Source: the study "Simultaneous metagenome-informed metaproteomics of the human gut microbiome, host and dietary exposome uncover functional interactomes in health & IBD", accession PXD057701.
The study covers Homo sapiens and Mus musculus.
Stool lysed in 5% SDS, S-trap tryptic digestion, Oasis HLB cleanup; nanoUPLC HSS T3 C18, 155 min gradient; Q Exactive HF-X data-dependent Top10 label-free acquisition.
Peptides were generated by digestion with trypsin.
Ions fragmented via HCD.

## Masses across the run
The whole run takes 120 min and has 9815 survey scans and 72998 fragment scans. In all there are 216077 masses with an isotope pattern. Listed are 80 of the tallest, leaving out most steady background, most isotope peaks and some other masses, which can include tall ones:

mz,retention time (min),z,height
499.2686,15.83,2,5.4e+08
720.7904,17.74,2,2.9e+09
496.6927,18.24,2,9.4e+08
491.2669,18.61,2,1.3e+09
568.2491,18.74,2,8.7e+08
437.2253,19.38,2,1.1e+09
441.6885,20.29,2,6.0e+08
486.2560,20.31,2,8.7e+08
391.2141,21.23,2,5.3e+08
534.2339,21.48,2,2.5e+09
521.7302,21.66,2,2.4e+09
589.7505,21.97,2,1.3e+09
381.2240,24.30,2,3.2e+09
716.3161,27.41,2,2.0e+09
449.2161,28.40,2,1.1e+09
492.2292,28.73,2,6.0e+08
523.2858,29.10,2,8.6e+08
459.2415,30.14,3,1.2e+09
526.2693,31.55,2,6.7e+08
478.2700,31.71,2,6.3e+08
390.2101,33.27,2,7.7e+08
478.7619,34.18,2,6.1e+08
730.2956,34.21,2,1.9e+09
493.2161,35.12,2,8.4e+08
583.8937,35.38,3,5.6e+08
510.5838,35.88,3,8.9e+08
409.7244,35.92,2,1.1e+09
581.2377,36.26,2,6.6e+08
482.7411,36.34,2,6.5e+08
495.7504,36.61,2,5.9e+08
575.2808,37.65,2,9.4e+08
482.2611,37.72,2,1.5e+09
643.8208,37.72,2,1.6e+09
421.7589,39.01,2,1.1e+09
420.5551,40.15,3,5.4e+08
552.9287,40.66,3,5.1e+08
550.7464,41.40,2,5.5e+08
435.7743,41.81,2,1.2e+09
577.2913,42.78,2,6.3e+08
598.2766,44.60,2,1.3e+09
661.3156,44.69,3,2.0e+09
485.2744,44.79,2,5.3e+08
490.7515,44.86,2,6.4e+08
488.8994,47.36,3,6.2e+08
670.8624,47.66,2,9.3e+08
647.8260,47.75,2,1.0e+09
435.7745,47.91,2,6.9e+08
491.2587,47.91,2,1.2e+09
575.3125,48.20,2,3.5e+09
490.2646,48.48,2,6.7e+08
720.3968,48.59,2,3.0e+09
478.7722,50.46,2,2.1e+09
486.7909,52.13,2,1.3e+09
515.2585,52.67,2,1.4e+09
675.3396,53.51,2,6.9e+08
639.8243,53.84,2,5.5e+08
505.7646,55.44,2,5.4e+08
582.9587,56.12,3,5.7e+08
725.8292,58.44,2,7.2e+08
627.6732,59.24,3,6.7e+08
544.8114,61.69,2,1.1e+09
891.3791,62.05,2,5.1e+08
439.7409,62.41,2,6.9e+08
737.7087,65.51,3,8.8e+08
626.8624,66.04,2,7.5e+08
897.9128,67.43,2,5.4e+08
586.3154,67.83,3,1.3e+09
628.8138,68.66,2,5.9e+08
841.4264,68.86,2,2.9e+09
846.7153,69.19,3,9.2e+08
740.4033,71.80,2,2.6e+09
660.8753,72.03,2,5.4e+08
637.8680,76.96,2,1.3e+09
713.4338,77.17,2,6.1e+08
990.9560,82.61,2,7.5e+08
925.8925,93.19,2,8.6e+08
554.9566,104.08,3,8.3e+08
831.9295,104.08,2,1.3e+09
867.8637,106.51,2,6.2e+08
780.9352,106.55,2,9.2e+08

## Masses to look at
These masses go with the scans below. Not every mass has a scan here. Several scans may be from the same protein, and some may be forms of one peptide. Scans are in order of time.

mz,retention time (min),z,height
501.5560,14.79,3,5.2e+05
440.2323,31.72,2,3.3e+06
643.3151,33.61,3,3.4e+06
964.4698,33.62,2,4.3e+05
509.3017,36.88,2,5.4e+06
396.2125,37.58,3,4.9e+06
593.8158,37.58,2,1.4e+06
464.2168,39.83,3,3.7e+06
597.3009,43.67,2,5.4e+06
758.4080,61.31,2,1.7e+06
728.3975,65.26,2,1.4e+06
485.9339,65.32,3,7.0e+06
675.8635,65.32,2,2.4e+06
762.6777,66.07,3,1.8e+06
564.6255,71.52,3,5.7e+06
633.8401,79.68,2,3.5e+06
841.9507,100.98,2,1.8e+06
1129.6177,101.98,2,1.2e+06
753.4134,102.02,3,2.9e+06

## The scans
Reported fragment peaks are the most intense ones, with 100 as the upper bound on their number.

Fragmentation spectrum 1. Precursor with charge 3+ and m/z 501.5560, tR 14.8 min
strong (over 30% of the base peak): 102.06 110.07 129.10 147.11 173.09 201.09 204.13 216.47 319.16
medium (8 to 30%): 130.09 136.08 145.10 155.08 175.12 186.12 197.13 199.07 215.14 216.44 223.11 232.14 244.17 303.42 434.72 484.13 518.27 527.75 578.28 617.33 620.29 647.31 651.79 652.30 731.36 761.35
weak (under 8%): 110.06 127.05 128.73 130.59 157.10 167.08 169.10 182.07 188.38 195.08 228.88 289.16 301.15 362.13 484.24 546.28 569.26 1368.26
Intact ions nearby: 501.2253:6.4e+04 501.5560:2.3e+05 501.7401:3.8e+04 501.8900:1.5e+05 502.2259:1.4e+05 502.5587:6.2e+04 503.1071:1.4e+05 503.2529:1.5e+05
Annotated peaks: y1 +K at 147.11, y2 +G at 204.13, y3 +N[Deamidated] at 319.16, y5 +NL at 546.28, y6 +A at 617.33, y7 +N at 731.36, y8^2+ +H at 434.72, y10^2+ +GE at 527.75, y11^2+ +T at 578.28, y12^2+ +M[Oxidation] at 651.79, b2 +AE at 201.09, y1-H2O at 129.10, y1-NH3 at 130.09, y2-H2O at 186.12, y3-H2O at 301.15, y11-H2O^2+ at 569.26, a2 at 173.09, imm. E at 102.06, imm. H at 110.07, y12^2+ isotope at 652.30
Peptide call: AEM[Oxidation]TGEHNANLN[Deamidated]GK, 99%
From: Apolipoprotein B-100 (Apob, E9Q414, Mus musculus)

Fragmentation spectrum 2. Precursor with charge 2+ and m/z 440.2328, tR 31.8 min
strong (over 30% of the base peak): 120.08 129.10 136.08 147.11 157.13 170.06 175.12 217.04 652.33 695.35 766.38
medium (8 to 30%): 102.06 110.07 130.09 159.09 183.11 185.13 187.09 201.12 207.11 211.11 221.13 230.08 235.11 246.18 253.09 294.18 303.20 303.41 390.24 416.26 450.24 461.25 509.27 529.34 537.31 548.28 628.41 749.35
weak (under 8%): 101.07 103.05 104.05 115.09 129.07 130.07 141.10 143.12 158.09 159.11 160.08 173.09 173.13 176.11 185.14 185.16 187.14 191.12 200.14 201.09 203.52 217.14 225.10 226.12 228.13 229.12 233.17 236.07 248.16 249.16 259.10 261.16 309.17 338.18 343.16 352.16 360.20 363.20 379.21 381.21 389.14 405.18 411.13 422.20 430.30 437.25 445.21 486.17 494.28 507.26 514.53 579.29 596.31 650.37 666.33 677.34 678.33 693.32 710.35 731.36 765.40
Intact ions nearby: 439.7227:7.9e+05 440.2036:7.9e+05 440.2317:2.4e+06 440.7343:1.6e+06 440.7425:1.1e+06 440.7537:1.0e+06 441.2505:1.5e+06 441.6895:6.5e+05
Annotated peaks: y1 +K at 147.11, y2 +V at 246.18, y3 +G at 303.20, y4 +S at 390.24, y5 +F at 537.31, y6 +D at 652.33, y7 +N at 766.38, b2 +LN at 228.13, b3 +D at 343.16, y1-H2O at 129.10, y1-NH3 at 130.09, y7-NH3 at 749.35, b2-NH3 at 211.11, a2 at 200.14, imm. F at 120.08
Peptide call: LNDFSGVK, 99%
From: Apolipoprotein B-100 (Apob, E9Q414, Mus musculus)

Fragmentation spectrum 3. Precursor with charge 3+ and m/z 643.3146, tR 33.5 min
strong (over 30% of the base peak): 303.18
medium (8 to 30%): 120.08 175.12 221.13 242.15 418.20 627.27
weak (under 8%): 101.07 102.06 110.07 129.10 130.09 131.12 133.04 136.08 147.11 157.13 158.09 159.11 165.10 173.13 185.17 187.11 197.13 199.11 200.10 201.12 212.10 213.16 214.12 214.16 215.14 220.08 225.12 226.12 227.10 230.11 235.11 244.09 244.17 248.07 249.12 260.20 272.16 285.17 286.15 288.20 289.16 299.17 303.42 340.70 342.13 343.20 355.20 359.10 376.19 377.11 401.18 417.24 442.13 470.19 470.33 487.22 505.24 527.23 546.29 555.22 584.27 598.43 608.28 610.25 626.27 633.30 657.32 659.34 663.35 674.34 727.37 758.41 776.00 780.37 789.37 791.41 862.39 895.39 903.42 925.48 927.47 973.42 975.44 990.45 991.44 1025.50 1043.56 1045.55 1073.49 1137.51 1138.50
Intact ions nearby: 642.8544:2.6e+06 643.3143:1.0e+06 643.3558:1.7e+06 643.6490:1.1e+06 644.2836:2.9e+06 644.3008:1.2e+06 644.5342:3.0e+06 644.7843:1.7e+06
Annotated peaks: y1 +R at 175.12, y2 +I at 288.20, y3 +E at 417.24, y4 +E at 546.29, y5 +Q at 674.34, y6 +D at 789.37, y7 +N at 903.42, y8 +S at 990.45, y9 +F at 1137.51, y10^2+ +Q at 633.30, b2 +VL at 213.16, b6 at 663.35, b7 +Q at 791.41, b9 +FS at 1025.50, y1-NH3 at 158.09, y5-NH3 at 657.32, y8-NH3 at 973.42, y8-NH3^2+ at 487.22, a2 at 185.17, imm. Q at 101.07, imm. E at 102.06, imm. H at 110.07, imm. F at 120.08
Peptide call: VLQHNAQFSNDQEEIR, 99%
From: Apolipoprotein B-100 (Apob, E9Q414, Mus musculus)
Probable second peptide in the scan: TFC[Carbamidomethyl]SEPEKVDKDNEDFQESNR/4 at m/z 644.28, with b2 at 249.12, y2 at 289.16, y3 at 376.19, y4 at 505.24, y6 at 780.37, y7 at 895.39

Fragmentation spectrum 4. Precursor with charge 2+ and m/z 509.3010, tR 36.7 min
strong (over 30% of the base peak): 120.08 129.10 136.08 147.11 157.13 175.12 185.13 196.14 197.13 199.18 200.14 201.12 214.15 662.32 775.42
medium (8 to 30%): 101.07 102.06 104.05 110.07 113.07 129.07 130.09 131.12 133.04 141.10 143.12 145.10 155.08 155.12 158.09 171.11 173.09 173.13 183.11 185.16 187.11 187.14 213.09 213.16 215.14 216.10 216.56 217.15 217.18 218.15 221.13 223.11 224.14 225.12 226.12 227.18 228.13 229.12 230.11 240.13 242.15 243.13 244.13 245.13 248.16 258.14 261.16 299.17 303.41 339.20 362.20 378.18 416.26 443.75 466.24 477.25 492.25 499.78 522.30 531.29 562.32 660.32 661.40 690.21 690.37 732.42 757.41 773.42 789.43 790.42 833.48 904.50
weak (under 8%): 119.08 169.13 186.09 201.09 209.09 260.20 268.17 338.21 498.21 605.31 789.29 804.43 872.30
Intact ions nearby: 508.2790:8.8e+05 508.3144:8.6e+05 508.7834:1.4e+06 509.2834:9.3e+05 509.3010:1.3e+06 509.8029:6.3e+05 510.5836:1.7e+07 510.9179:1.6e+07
Annotated peaks: y1 +K at 147.11, y2 +N at 261.16, y3 +T at 362.20, y5 +SL at 562.32, y6 +V at 661.40, y7 +A at 732.42, y8 +T at 833.48, y9 +A at 904.50, b2 +LA at 185.13, y1-H2O at 129.10, y1-NH3 at 130.09, y2-NH3 at 244.13, y9-H2O^2+ at 443.75, b3-H2O at 268.17, b4-H2O at 339.20, a2 at 157.13
Peptide call: LATAVSLTNK, 99%
From: Apolipoprotein B-100 (Apob, E9Q414, Mus musculus)

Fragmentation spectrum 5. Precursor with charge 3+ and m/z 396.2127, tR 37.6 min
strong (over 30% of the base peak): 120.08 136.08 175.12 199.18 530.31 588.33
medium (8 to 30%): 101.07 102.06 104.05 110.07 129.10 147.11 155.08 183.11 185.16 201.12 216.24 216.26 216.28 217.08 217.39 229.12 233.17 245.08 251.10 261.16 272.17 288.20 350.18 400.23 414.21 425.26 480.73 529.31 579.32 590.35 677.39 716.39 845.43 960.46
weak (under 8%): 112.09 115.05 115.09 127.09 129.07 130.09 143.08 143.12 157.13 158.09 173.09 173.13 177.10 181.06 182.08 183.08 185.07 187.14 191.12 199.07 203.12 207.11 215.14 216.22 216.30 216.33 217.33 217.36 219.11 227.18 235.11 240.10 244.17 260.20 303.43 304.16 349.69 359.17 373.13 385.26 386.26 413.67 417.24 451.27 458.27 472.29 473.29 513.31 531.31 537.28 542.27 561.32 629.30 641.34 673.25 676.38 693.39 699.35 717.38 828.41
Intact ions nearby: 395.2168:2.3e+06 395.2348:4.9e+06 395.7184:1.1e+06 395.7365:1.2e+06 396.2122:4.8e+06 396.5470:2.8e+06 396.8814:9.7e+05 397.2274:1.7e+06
Annotated peaks: y1 +R at 175.12, y2 +I at 288.20, y3 +H at 425.26, y4 +Y at 588.33, y5 +Q at 716.39, y6 +E at 845.43, y7 +D at 960.46, y7^2+ at 480.73, b2 +IL at 227.18, y1-NH3 at 158.09, y5-NH3 at 699.35, y5-NH3^2+ at 350.18, y6-H2O^2+ at 414.21, a2 at 199.18, int DEQ at 373.13, int QYHI at 542.27, imm. Q at 101.07, imm. E at 102.06, imm. H at 110.07, imm. R-NH3 at 112.09, imm. Y at 136.08
Peptide call: ILDEQYHIR, 99%
From: Apolipoprotein B-100 (Apob, E9Q414, Mus musculus)

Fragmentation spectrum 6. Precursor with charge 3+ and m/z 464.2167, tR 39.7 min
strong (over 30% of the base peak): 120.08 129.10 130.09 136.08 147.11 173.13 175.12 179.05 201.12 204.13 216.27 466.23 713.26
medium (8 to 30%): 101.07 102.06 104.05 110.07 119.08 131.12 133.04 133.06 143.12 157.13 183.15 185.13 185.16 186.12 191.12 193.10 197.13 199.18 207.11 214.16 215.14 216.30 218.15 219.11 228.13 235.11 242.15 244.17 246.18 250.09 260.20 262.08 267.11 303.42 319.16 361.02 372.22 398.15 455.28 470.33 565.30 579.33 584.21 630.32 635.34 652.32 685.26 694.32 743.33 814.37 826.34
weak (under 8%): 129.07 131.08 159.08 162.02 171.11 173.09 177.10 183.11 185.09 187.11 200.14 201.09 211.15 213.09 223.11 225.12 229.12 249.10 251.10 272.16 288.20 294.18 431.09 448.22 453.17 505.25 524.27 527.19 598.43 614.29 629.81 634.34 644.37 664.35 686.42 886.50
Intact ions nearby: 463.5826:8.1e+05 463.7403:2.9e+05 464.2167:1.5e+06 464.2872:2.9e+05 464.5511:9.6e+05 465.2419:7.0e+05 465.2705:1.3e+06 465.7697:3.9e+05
Annotated peaks: y1 +K at 147.11, y2 +G at 204.13, y3 +D at 319.16, y4 +F at 466.23, y5 +V at 565.30, b3 +MEH at 398.15, b4 +E at 527.19, b5 +G at 584.21, b6 +E at 713.26, b7 +I at 826.34, y1-H2O at 129.10, y1-NH3 at 130.09, y2-H2O at 186.12, y2-NH3 at 187.11, y4-H2O at 448.22, a6 at 685.26, int EHEG at 453.17, imm. E at 102.06, imm. M at 104.05, imm. H at 110.07, imm. F at 120.08
Peptide call: MEHEGEIVFDGK, 99%
From: Apolipoprotein B-100 (Apob, E9Q414, Mus musculus)

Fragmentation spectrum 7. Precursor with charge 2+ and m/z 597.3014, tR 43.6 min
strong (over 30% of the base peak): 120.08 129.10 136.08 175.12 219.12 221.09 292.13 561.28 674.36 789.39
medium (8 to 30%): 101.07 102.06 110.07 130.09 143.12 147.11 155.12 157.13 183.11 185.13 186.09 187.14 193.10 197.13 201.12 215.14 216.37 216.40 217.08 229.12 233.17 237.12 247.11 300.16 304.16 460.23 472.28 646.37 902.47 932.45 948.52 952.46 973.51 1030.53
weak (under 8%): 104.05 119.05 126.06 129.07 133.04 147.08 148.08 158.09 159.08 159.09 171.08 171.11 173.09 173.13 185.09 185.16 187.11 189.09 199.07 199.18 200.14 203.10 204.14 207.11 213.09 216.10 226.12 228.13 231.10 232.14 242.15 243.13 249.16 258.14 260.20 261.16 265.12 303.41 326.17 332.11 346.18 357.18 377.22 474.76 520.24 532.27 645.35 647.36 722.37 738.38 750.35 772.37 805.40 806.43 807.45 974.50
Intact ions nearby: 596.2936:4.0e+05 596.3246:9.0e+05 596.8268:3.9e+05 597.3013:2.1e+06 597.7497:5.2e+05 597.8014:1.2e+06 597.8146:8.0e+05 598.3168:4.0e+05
Annotated peaks: y1 +R at 175.12, y2 +G at 232.14, y3 +N at 346.18, y4 +N at 460.23, y5 +T at 561.28, y6 +L at 674.36, y7 +D at 789.39, y8 +L at 902.47, y9 +A at 973.51, y10 +G at 1030.53, b2 +YG at 221.09, b3 +A at 292.13, b5 +LD at 520.24, y1-NH3 at 158.09, y7-NH3 at 772.37, a2 at 193.10, int GA-CO at 101.07, int GA at 129.07, int AL-CO at 157.13, int AL at 185.13, int LT-CO at 187.14, int LT-H2O at 197.13, int LD-CO at 201.12, int LT at 215.14, int TN at 216.10, int LD at 229.12, int GAL at 242.15, int ALD at 300.16, int GALD at 357.18, imm. Y at 136.08
Peptide call: YGALDLTNNGR, 99%
From: Apolipoprotein B-100 (Apob, E9Q414, Mus musculus)

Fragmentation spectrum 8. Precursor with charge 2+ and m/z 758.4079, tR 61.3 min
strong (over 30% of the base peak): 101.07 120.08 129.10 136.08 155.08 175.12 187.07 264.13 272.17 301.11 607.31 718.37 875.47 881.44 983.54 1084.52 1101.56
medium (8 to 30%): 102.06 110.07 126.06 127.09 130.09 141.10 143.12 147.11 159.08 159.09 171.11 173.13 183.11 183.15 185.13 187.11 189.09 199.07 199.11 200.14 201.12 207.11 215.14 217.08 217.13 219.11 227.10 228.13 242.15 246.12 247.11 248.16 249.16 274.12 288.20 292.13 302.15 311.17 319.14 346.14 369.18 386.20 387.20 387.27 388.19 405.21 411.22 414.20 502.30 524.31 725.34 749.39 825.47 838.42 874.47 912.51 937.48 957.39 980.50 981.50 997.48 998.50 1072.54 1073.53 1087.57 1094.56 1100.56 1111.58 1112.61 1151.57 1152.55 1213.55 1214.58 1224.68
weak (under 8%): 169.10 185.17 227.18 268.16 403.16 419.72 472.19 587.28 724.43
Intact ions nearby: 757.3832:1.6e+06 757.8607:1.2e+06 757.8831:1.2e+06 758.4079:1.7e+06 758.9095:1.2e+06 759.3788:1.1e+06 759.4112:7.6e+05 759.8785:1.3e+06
Annotated peaks: y1 +K at 147.11, y2 +T at 248.16, y3 +Y at 411.22, y4 +L at 524.31, y6 +SL at 724.43, y7 +T at 825.47, y8 +S at 912.51, y9 +A at 983.54, y11 +LQ at 1224.68, b2 +QY at 292.13, b3 +L at 405.21, y1-H2O at 129.10, y1-NH3 at 130.09, b2-H2O at 274.12, b3-H2O at 387.20, b3-NH3 at 388.19, b5-NH3 at 587.28, b10-H2O at 1087.57, a1 at 101.07, a2 at 264.13, parent-H2O^2+ at 749.39, imm. Y at 136.08
Peptide call: QYLQASTSLLYTK, 99%
From: Apolipoprotein B-100 (Apob, E9Q414, Mus musculus)

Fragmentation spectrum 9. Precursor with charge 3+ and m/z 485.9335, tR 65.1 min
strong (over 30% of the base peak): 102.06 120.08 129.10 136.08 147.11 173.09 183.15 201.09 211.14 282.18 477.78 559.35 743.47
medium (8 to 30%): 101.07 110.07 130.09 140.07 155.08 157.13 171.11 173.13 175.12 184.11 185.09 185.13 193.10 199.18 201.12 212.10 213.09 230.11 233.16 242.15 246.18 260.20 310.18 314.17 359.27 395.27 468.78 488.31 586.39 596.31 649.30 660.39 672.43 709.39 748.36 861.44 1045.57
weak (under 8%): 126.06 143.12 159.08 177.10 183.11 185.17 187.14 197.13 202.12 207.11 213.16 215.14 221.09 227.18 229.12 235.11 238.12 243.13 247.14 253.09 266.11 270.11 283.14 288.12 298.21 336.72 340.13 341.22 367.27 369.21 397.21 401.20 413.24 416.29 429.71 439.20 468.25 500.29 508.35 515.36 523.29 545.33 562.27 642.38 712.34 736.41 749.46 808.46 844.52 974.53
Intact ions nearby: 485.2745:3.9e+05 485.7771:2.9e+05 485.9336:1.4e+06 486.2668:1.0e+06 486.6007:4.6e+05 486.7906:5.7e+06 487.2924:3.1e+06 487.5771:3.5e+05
Annotated peaks: y1 +K at 147.11, y2 +Y at 310.18, y4 +HD at 562.27, y5 +S at 649.30, y6 +V at 748.36, y7 +I at 861.44, y8 +L at 974.53, y9 +A at 1045.57, y9^2+ at 523.29, b2 +AE at 201.09, y1-H2O at 129.10, y1-NH3 at 130.09, a2 at 173.09, int PLA at 282.18, int LAL at 298.21, int SHD at 340.13, int PLAL at 395.27, int VSHD at 439.20, int PLALI at 508.35, imm. E at 102.06, imm. H at 110.07, imm. Y at 136.08
Peptide call: AEPLALIVSHDYK, 99%
From: Apolipoprotein B-100 (Apob, E9Q414, Mus musculus)

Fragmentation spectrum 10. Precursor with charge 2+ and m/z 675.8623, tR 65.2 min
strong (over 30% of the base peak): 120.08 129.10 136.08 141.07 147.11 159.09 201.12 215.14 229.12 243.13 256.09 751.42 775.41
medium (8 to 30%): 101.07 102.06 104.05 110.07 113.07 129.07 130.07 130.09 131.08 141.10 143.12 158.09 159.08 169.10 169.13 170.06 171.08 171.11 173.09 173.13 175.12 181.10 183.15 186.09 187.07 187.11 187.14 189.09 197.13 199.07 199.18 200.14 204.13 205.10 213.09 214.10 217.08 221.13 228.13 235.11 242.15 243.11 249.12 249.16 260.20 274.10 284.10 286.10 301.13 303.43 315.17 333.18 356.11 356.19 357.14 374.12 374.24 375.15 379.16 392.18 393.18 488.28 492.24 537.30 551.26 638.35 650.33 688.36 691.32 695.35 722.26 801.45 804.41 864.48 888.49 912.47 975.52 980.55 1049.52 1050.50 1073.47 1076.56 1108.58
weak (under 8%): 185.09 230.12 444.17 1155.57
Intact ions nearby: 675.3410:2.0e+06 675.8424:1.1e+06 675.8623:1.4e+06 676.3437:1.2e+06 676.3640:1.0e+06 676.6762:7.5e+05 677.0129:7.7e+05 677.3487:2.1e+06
Annotated peaks: y1 +K at 147.11, y2 +I at 260.20, y3 +N at 374.24, y4 +Y at 537.30, y5 +T at 638.35, y6 +L at 751.42, y9 +EDL at 1108.58, b2 +IE at 243.13, y1-H2O at 129.10, y1-NH3 at 130.09, a2 at 215.14, int TYN at 379.16, int LTYN at 492.24, imm. E at 102.06, imm. Y at 136.08
Peptide call: IEEDLLTYNIK, 99%
From: Apolipoprotein B-100 (Apob, E9Q414, Mus musculus)

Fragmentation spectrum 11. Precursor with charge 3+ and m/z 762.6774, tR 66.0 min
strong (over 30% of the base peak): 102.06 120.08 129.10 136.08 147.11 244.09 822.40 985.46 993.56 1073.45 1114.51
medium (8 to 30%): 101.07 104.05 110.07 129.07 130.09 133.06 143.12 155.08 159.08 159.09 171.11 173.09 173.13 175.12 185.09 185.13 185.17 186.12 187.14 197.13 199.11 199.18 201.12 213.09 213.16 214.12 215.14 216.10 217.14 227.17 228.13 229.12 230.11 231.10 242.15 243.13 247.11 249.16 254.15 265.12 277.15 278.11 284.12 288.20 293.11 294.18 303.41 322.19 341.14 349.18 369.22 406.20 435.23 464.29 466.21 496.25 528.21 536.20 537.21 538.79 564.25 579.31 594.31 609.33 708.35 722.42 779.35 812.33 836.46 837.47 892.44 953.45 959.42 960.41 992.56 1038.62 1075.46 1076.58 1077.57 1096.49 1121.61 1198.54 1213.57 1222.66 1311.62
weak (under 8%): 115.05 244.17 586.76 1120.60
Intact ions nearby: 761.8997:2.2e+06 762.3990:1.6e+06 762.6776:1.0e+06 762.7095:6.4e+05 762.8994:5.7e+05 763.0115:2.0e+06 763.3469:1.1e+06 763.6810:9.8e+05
Annotated peaks: y1 +K at 147.11, y2 +F at 294.18, y4 +GL at 464.29, y5 +D at 579.31, y6 +E at 708.35, y7 +N at 822.40, y8 +Y at 985.46, y9 +E at 1114.51, y10 +V at 1213.57, b2 +GT at 159.08, b7 at 812.33, b9 +FN at 1073.45, b10^2+ +V at 586.76, y1-H2O at 129.10, y1-NH3 at 130.09, y2-NH3 at 277.15, y9-H2O at 1096.49, b3-H2O at 254.15, a3 at 244.17, int EYNE at 536.20, imm. Q at 101.07, imm. E at 102.06, imm. H at 110.07, imm. F at 120.08, imm. Y at 136.08
Peptide call: GTLQHC[Carbamidomethyl]DFNVEYNEDGLFK, 99%
From: Apolipoprotein B-100 (Apob, E9Q414, Mus musculus)
Probable second peptide in the scan: ATETQGVNLLFSSR/2 at m/z 761.90, with b2 at 173.09, y1 at 175.12, y3 at 349.18, y4 at 496.25, y5 at 609.33, y6 at 722.42, y7 at 836.46, y9 at 992.56

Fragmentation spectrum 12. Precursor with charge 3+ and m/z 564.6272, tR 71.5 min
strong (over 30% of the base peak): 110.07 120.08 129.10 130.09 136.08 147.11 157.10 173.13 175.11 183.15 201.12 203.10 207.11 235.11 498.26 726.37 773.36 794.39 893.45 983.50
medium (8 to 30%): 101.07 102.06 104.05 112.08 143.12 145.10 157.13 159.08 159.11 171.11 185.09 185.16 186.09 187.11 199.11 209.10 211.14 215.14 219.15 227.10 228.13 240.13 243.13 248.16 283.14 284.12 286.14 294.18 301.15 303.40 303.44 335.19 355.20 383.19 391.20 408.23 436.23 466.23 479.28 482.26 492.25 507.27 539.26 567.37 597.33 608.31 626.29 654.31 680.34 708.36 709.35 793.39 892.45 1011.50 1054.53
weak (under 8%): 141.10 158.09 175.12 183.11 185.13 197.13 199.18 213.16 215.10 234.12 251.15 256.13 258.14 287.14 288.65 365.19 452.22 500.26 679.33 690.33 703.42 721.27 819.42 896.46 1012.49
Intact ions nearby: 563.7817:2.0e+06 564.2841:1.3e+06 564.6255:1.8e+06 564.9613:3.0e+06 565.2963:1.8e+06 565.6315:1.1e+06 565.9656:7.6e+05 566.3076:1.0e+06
Annotated peaks: y1 +K at 147.11, y2 +F at 294.18, y3 +N at 408.23, y4 +M at 539.26, y5 +S at 626.29, y6 +F at 773.36, y8 +PI at 983.50, y8^2+ at 492.25, y9 +A at 1054.53, b2 +TT at 203.10, b7 at 709.35, y1-H2O at 129.10, y1-NH3 at 130.09, y3-NH3 at 391.20, b2-H2O at 185.09, b3-H2O at 256.13, a2 at 175.11, int TAN at 287.14, int NLH at 365.19, int ANLH at 436.23, imm. M at 104.05, imm. H at 110.07, imm. F at 120.08
Peptide call: TTANLHAPIFSMNFK, 99%
From: Apolipoprotein B-100 (Apob, E9Q414, Mus musculus)

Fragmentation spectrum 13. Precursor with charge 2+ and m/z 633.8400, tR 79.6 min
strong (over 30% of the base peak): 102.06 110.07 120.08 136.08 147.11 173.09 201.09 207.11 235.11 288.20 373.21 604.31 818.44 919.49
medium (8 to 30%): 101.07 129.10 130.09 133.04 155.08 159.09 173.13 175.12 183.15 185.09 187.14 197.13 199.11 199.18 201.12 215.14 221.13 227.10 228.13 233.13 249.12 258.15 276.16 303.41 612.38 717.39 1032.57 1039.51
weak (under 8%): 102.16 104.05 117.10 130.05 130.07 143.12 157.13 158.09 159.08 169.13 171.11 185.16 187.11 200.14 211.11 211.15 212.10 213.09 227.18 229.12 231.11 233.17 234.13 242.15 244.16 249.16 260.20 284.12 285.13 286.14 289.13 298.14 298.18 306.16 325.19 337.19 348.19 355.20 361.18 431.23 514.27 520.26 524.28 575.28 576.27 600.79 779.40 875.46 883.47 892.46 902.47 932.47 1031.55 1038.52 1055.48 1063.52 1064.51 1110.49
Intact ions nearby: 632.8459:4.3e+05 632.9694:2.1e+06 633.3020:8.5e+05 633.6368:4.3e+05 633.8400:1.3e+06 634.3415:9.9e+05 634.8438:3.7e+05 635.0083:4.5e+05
Annotated peaks: y1 +R at 175.12, y2 +L at 288.20, y5 +SND at 604.31, y6 +L at 717.39, y7 +T at 818.44, y8 +T at 919.49, y9 +I at 1032.57, b2 +SF at 235.11, b3 +I at 348.19, y1-NH3 at 158.09, b4-H2O at 431.23, a2 at 207.11, imm. F at 120.08
Peptide call: SFITTLSNDLR, 99%
From: Apolipoprotein B-100 (Apob, E9Q414, Mus musculus)

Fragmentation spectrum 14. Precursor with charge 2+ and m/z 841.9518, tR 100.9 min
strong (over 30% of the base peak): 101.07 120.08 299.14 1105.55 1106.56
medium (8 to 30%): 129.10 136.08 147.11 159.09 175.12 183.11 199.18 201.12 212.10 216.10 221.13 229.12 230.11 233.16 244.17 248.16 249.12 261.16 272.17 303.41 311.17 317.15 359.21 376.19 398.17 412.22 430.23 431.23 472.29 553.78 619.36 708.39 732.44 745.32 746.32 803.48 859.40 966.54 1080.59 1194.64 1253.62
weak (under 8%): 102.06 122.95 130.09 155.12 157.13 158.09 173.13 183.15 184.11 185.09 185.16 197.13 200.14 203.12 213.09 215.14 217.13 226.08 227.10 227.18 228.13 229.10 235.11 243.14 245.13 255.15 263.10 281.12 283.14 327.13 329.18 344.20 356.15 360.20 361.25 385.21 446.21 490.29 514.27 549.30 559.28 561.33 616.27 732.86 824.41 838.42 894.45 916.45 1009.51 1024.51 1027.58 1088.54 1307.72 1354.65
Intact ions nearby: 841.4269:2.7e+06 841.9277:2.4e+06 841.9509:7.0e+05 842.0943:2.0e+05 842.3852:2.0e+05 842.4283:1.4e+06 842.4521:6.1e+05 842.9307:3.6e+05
Annotated peaks: y1 +R at 175.12, y2 +P at 272.17, y3 +S at 359.21, y4 +L at 472.29, y5 +F at 619.36, y6 +L at 732.44, y7 +A at 803.48, y8 +Y at 966.54, y9 +N at 1080.59, y10 +N at 1194.64, y11 +L at 1307.72, b2 +ID at 229.12, b3 +F at 376.19, y1-NH3 at 158.09, y2-NH3 at 255.15, a2 at 201.12, imm. F at 120.08, imm. Y at 136.08
Peptide call: IDFLNNYALFLSPR, 99%
From: Apolipoprotein B-100 (Apob, E9Q414, Mus musculus)
Probable second peptide in the scan: LSQTFPNADFAEITK/2 at m/z 841.43, with y1 at 147.11, y2 at 248.16, b3 at 329.18, y3 at 361.25, b4 at 430.23, y4 at 490.29, y5 at 561.33, y6 at 708.39, y10 at 1105.55

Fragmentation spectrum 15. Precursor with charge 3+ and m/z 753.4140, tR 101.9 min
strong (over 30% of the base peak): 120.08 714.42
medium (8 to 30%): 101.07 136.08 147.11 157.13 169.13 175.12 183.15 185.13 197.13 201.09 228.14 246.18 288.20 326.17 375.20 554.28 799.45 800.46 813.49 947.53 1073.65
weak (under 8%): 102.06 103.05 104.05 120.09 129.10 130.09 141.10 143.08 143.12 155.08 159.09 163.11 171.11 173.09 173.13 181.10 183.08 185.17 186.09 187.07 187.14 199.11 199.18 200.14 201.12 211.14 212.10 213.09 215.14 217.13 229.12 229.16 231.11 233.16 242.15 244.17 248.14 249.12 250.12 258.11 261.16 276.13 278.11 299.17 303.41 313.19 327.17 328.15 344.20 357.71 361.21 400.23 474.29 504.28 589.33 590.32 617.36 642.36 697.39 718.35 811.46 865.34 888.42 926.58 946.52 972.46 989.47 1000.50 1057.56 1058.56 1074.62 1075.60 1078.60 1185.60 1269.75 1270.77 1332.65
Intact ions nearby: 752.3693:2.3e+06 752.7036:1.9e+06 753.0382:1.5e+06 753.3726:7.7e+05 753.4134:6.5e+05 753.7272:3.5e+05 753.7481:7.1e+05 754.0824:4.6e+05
Annotated peaks: y1 +R at 175.12, y2 +L at 288.20, y4 +TD at 504.28, y5 +L at 617.36, y6 +P at 714.42, y6^2+ at 357.71, y7 +V at 813.49, y8 +I at 926.58, y9 +F at 1073.65, y11 +PV at 1269.75, b2 +AL at 185.13, b3 +Q at 313.19, b8 at 888.42, b9 +T at 989.47, b11 +PV at 1185.60, b12 +F at 1332.65, y6-NH3 at 697.39, b9-NH3 at 972.46, a2 at 157.13, int PVF at 344.20, imm. Q at 101.07, imm. E at 102.06, imm. F at 120.08
Peptide call: ALQEGNFQTPVFIVPLTDLR, 99%
From: Apolipoprotein B-100 (Apob, E9Q414, Mus musculus)
Probable second peptide in the scan: EAFTDADNFGIQFPLDLDVK/3 at m/z 752.37, with y1 at 147.11, b2 at 201.09, y2 at 246.18, y3 at 361.21, y4 at 474.29, y7 at 799.45, y8 at 946.52

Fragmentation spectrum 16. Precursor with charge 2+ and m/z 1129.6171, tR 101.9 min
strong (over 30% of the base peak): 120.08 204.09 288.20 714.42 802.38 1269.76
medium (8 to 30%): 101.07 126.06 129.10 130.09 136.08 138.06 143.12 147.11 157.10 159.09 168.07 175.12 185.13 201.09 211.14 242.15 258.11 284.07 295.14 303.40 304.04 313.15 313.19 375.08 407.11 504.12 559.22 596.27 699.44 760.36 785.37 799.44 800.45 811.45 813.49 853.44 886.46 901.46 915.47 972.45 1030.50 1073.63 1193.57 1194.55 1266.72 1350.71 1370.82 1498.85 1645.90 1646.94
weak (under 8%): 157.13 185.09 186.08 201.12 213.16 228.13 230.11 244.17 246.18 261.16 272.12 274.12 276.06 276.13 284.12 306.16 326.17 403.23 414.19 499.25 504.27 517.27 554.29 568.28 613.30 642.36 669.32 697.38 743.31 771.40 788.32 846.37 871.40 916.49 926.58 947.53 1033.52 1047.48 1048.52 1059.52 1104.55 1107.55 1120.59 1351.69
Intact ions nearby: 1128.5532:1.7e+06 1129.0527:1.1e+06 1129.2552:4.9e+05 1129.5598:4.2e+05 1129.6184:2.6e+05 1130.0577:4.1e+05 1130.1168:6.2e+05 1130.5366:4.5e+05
The same neutral mass as scan 15, at another charge and at about the same time. Shared peaks include scan 15's y1, y2, y4, y6, y7, y8, y9 and y11.
Annotated peaks: y1 +R at 175.12, y2 +L at 288.20, y3 +D at 403.23, y4 +T at 504.27, y6 +PL at 714.42, y7 +V at 813.49, y8 +I at 926.58, y9 +F at 1073.63, y11 +PV at 1269.76, y12 +T at 1370.82, y13 +Q at 1498.85, b2 +AL at 185.13, b3 +Q at 313.19, b5 +EG at 499.25, b6 +N at 613.30, b7 +F at 760.36, y6-NH3 at 697.38, b6-NH3 at 596.27, b8-NH3 at 871.40, b9-NH3 at 972.45, a2 at 157.13, parent-H2O^2+ at 1120.59, imm. Q at 101.07, imm. F at 120.08
Peptide call: ALQEGNFQTPVFIVPLTDLR, 99%
From: Apolipoprotein B-100 (Apob, E9Q414, Mus musculus)

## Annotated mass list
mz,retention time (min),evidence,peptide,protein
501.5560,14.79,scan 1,AEM[Oxidation]TGEHNANLN[Deamidated]GK,Apob
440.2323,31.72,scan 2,LNDFSGVK,Apob
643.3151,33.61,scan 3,VLQHNAQFSNDQEEIR,Apob
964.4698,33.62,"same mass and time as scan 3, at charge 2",VLQHNAQFSNDQEEIR,Apob
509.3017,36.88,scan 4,LATAVSLTNK,Apob
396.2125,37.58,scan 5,ILDEQYHIR,Apob
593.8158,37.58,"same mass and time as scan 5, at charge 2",ILDEQYHIR,Apob
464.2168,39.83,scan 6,MEHEGEIVFDGK,Apob
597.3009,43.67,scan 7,YGALDLTNNGR,Apob
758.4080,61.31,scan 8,QYLQASTSLLYTK,Apob
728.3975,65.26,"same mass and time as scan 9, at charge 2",AEPLALIVSHDYK,Apob
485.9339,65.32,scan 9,AEPLALIVSHDYK,Apob
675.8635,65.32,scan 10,IEEDLLTYNIK,Apob
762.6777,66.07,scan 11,GTLQHC[Carbamidomethyl]DFNVEYNEDGLFK,Apob
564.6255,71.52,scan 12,TTANLHAPIFSMNFK,Apob
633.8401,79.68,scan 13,SFITTLSNDLR,Apob
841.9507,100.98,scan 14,IDFLNNYALFLSPR,Apob
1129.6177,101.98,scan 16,ALQEGNFQTPVFIVPLTDLR,Apob
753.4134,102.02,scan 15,ALQEGNFQTPVFIVPLTDLR,Apob

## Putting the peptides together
- Scans 1, 2, 3, 4, 5, 6, 7, 8, 9, 10, 11, 12, 13, 14, 15 and 16: 15 peptides of Apolipoprotein B-100 (Apob, E9Q414, Mus musculus). These scans cover residues 1792-1813, 1936-1948, 2210-2218, 2600-2619, 2831-2842, 3009-3022, 3062-3075, 3390-3399, 3422-3436, 3638-3653, 3690-3702, 3727-3734 and 3901-3930 of its 4505 residues.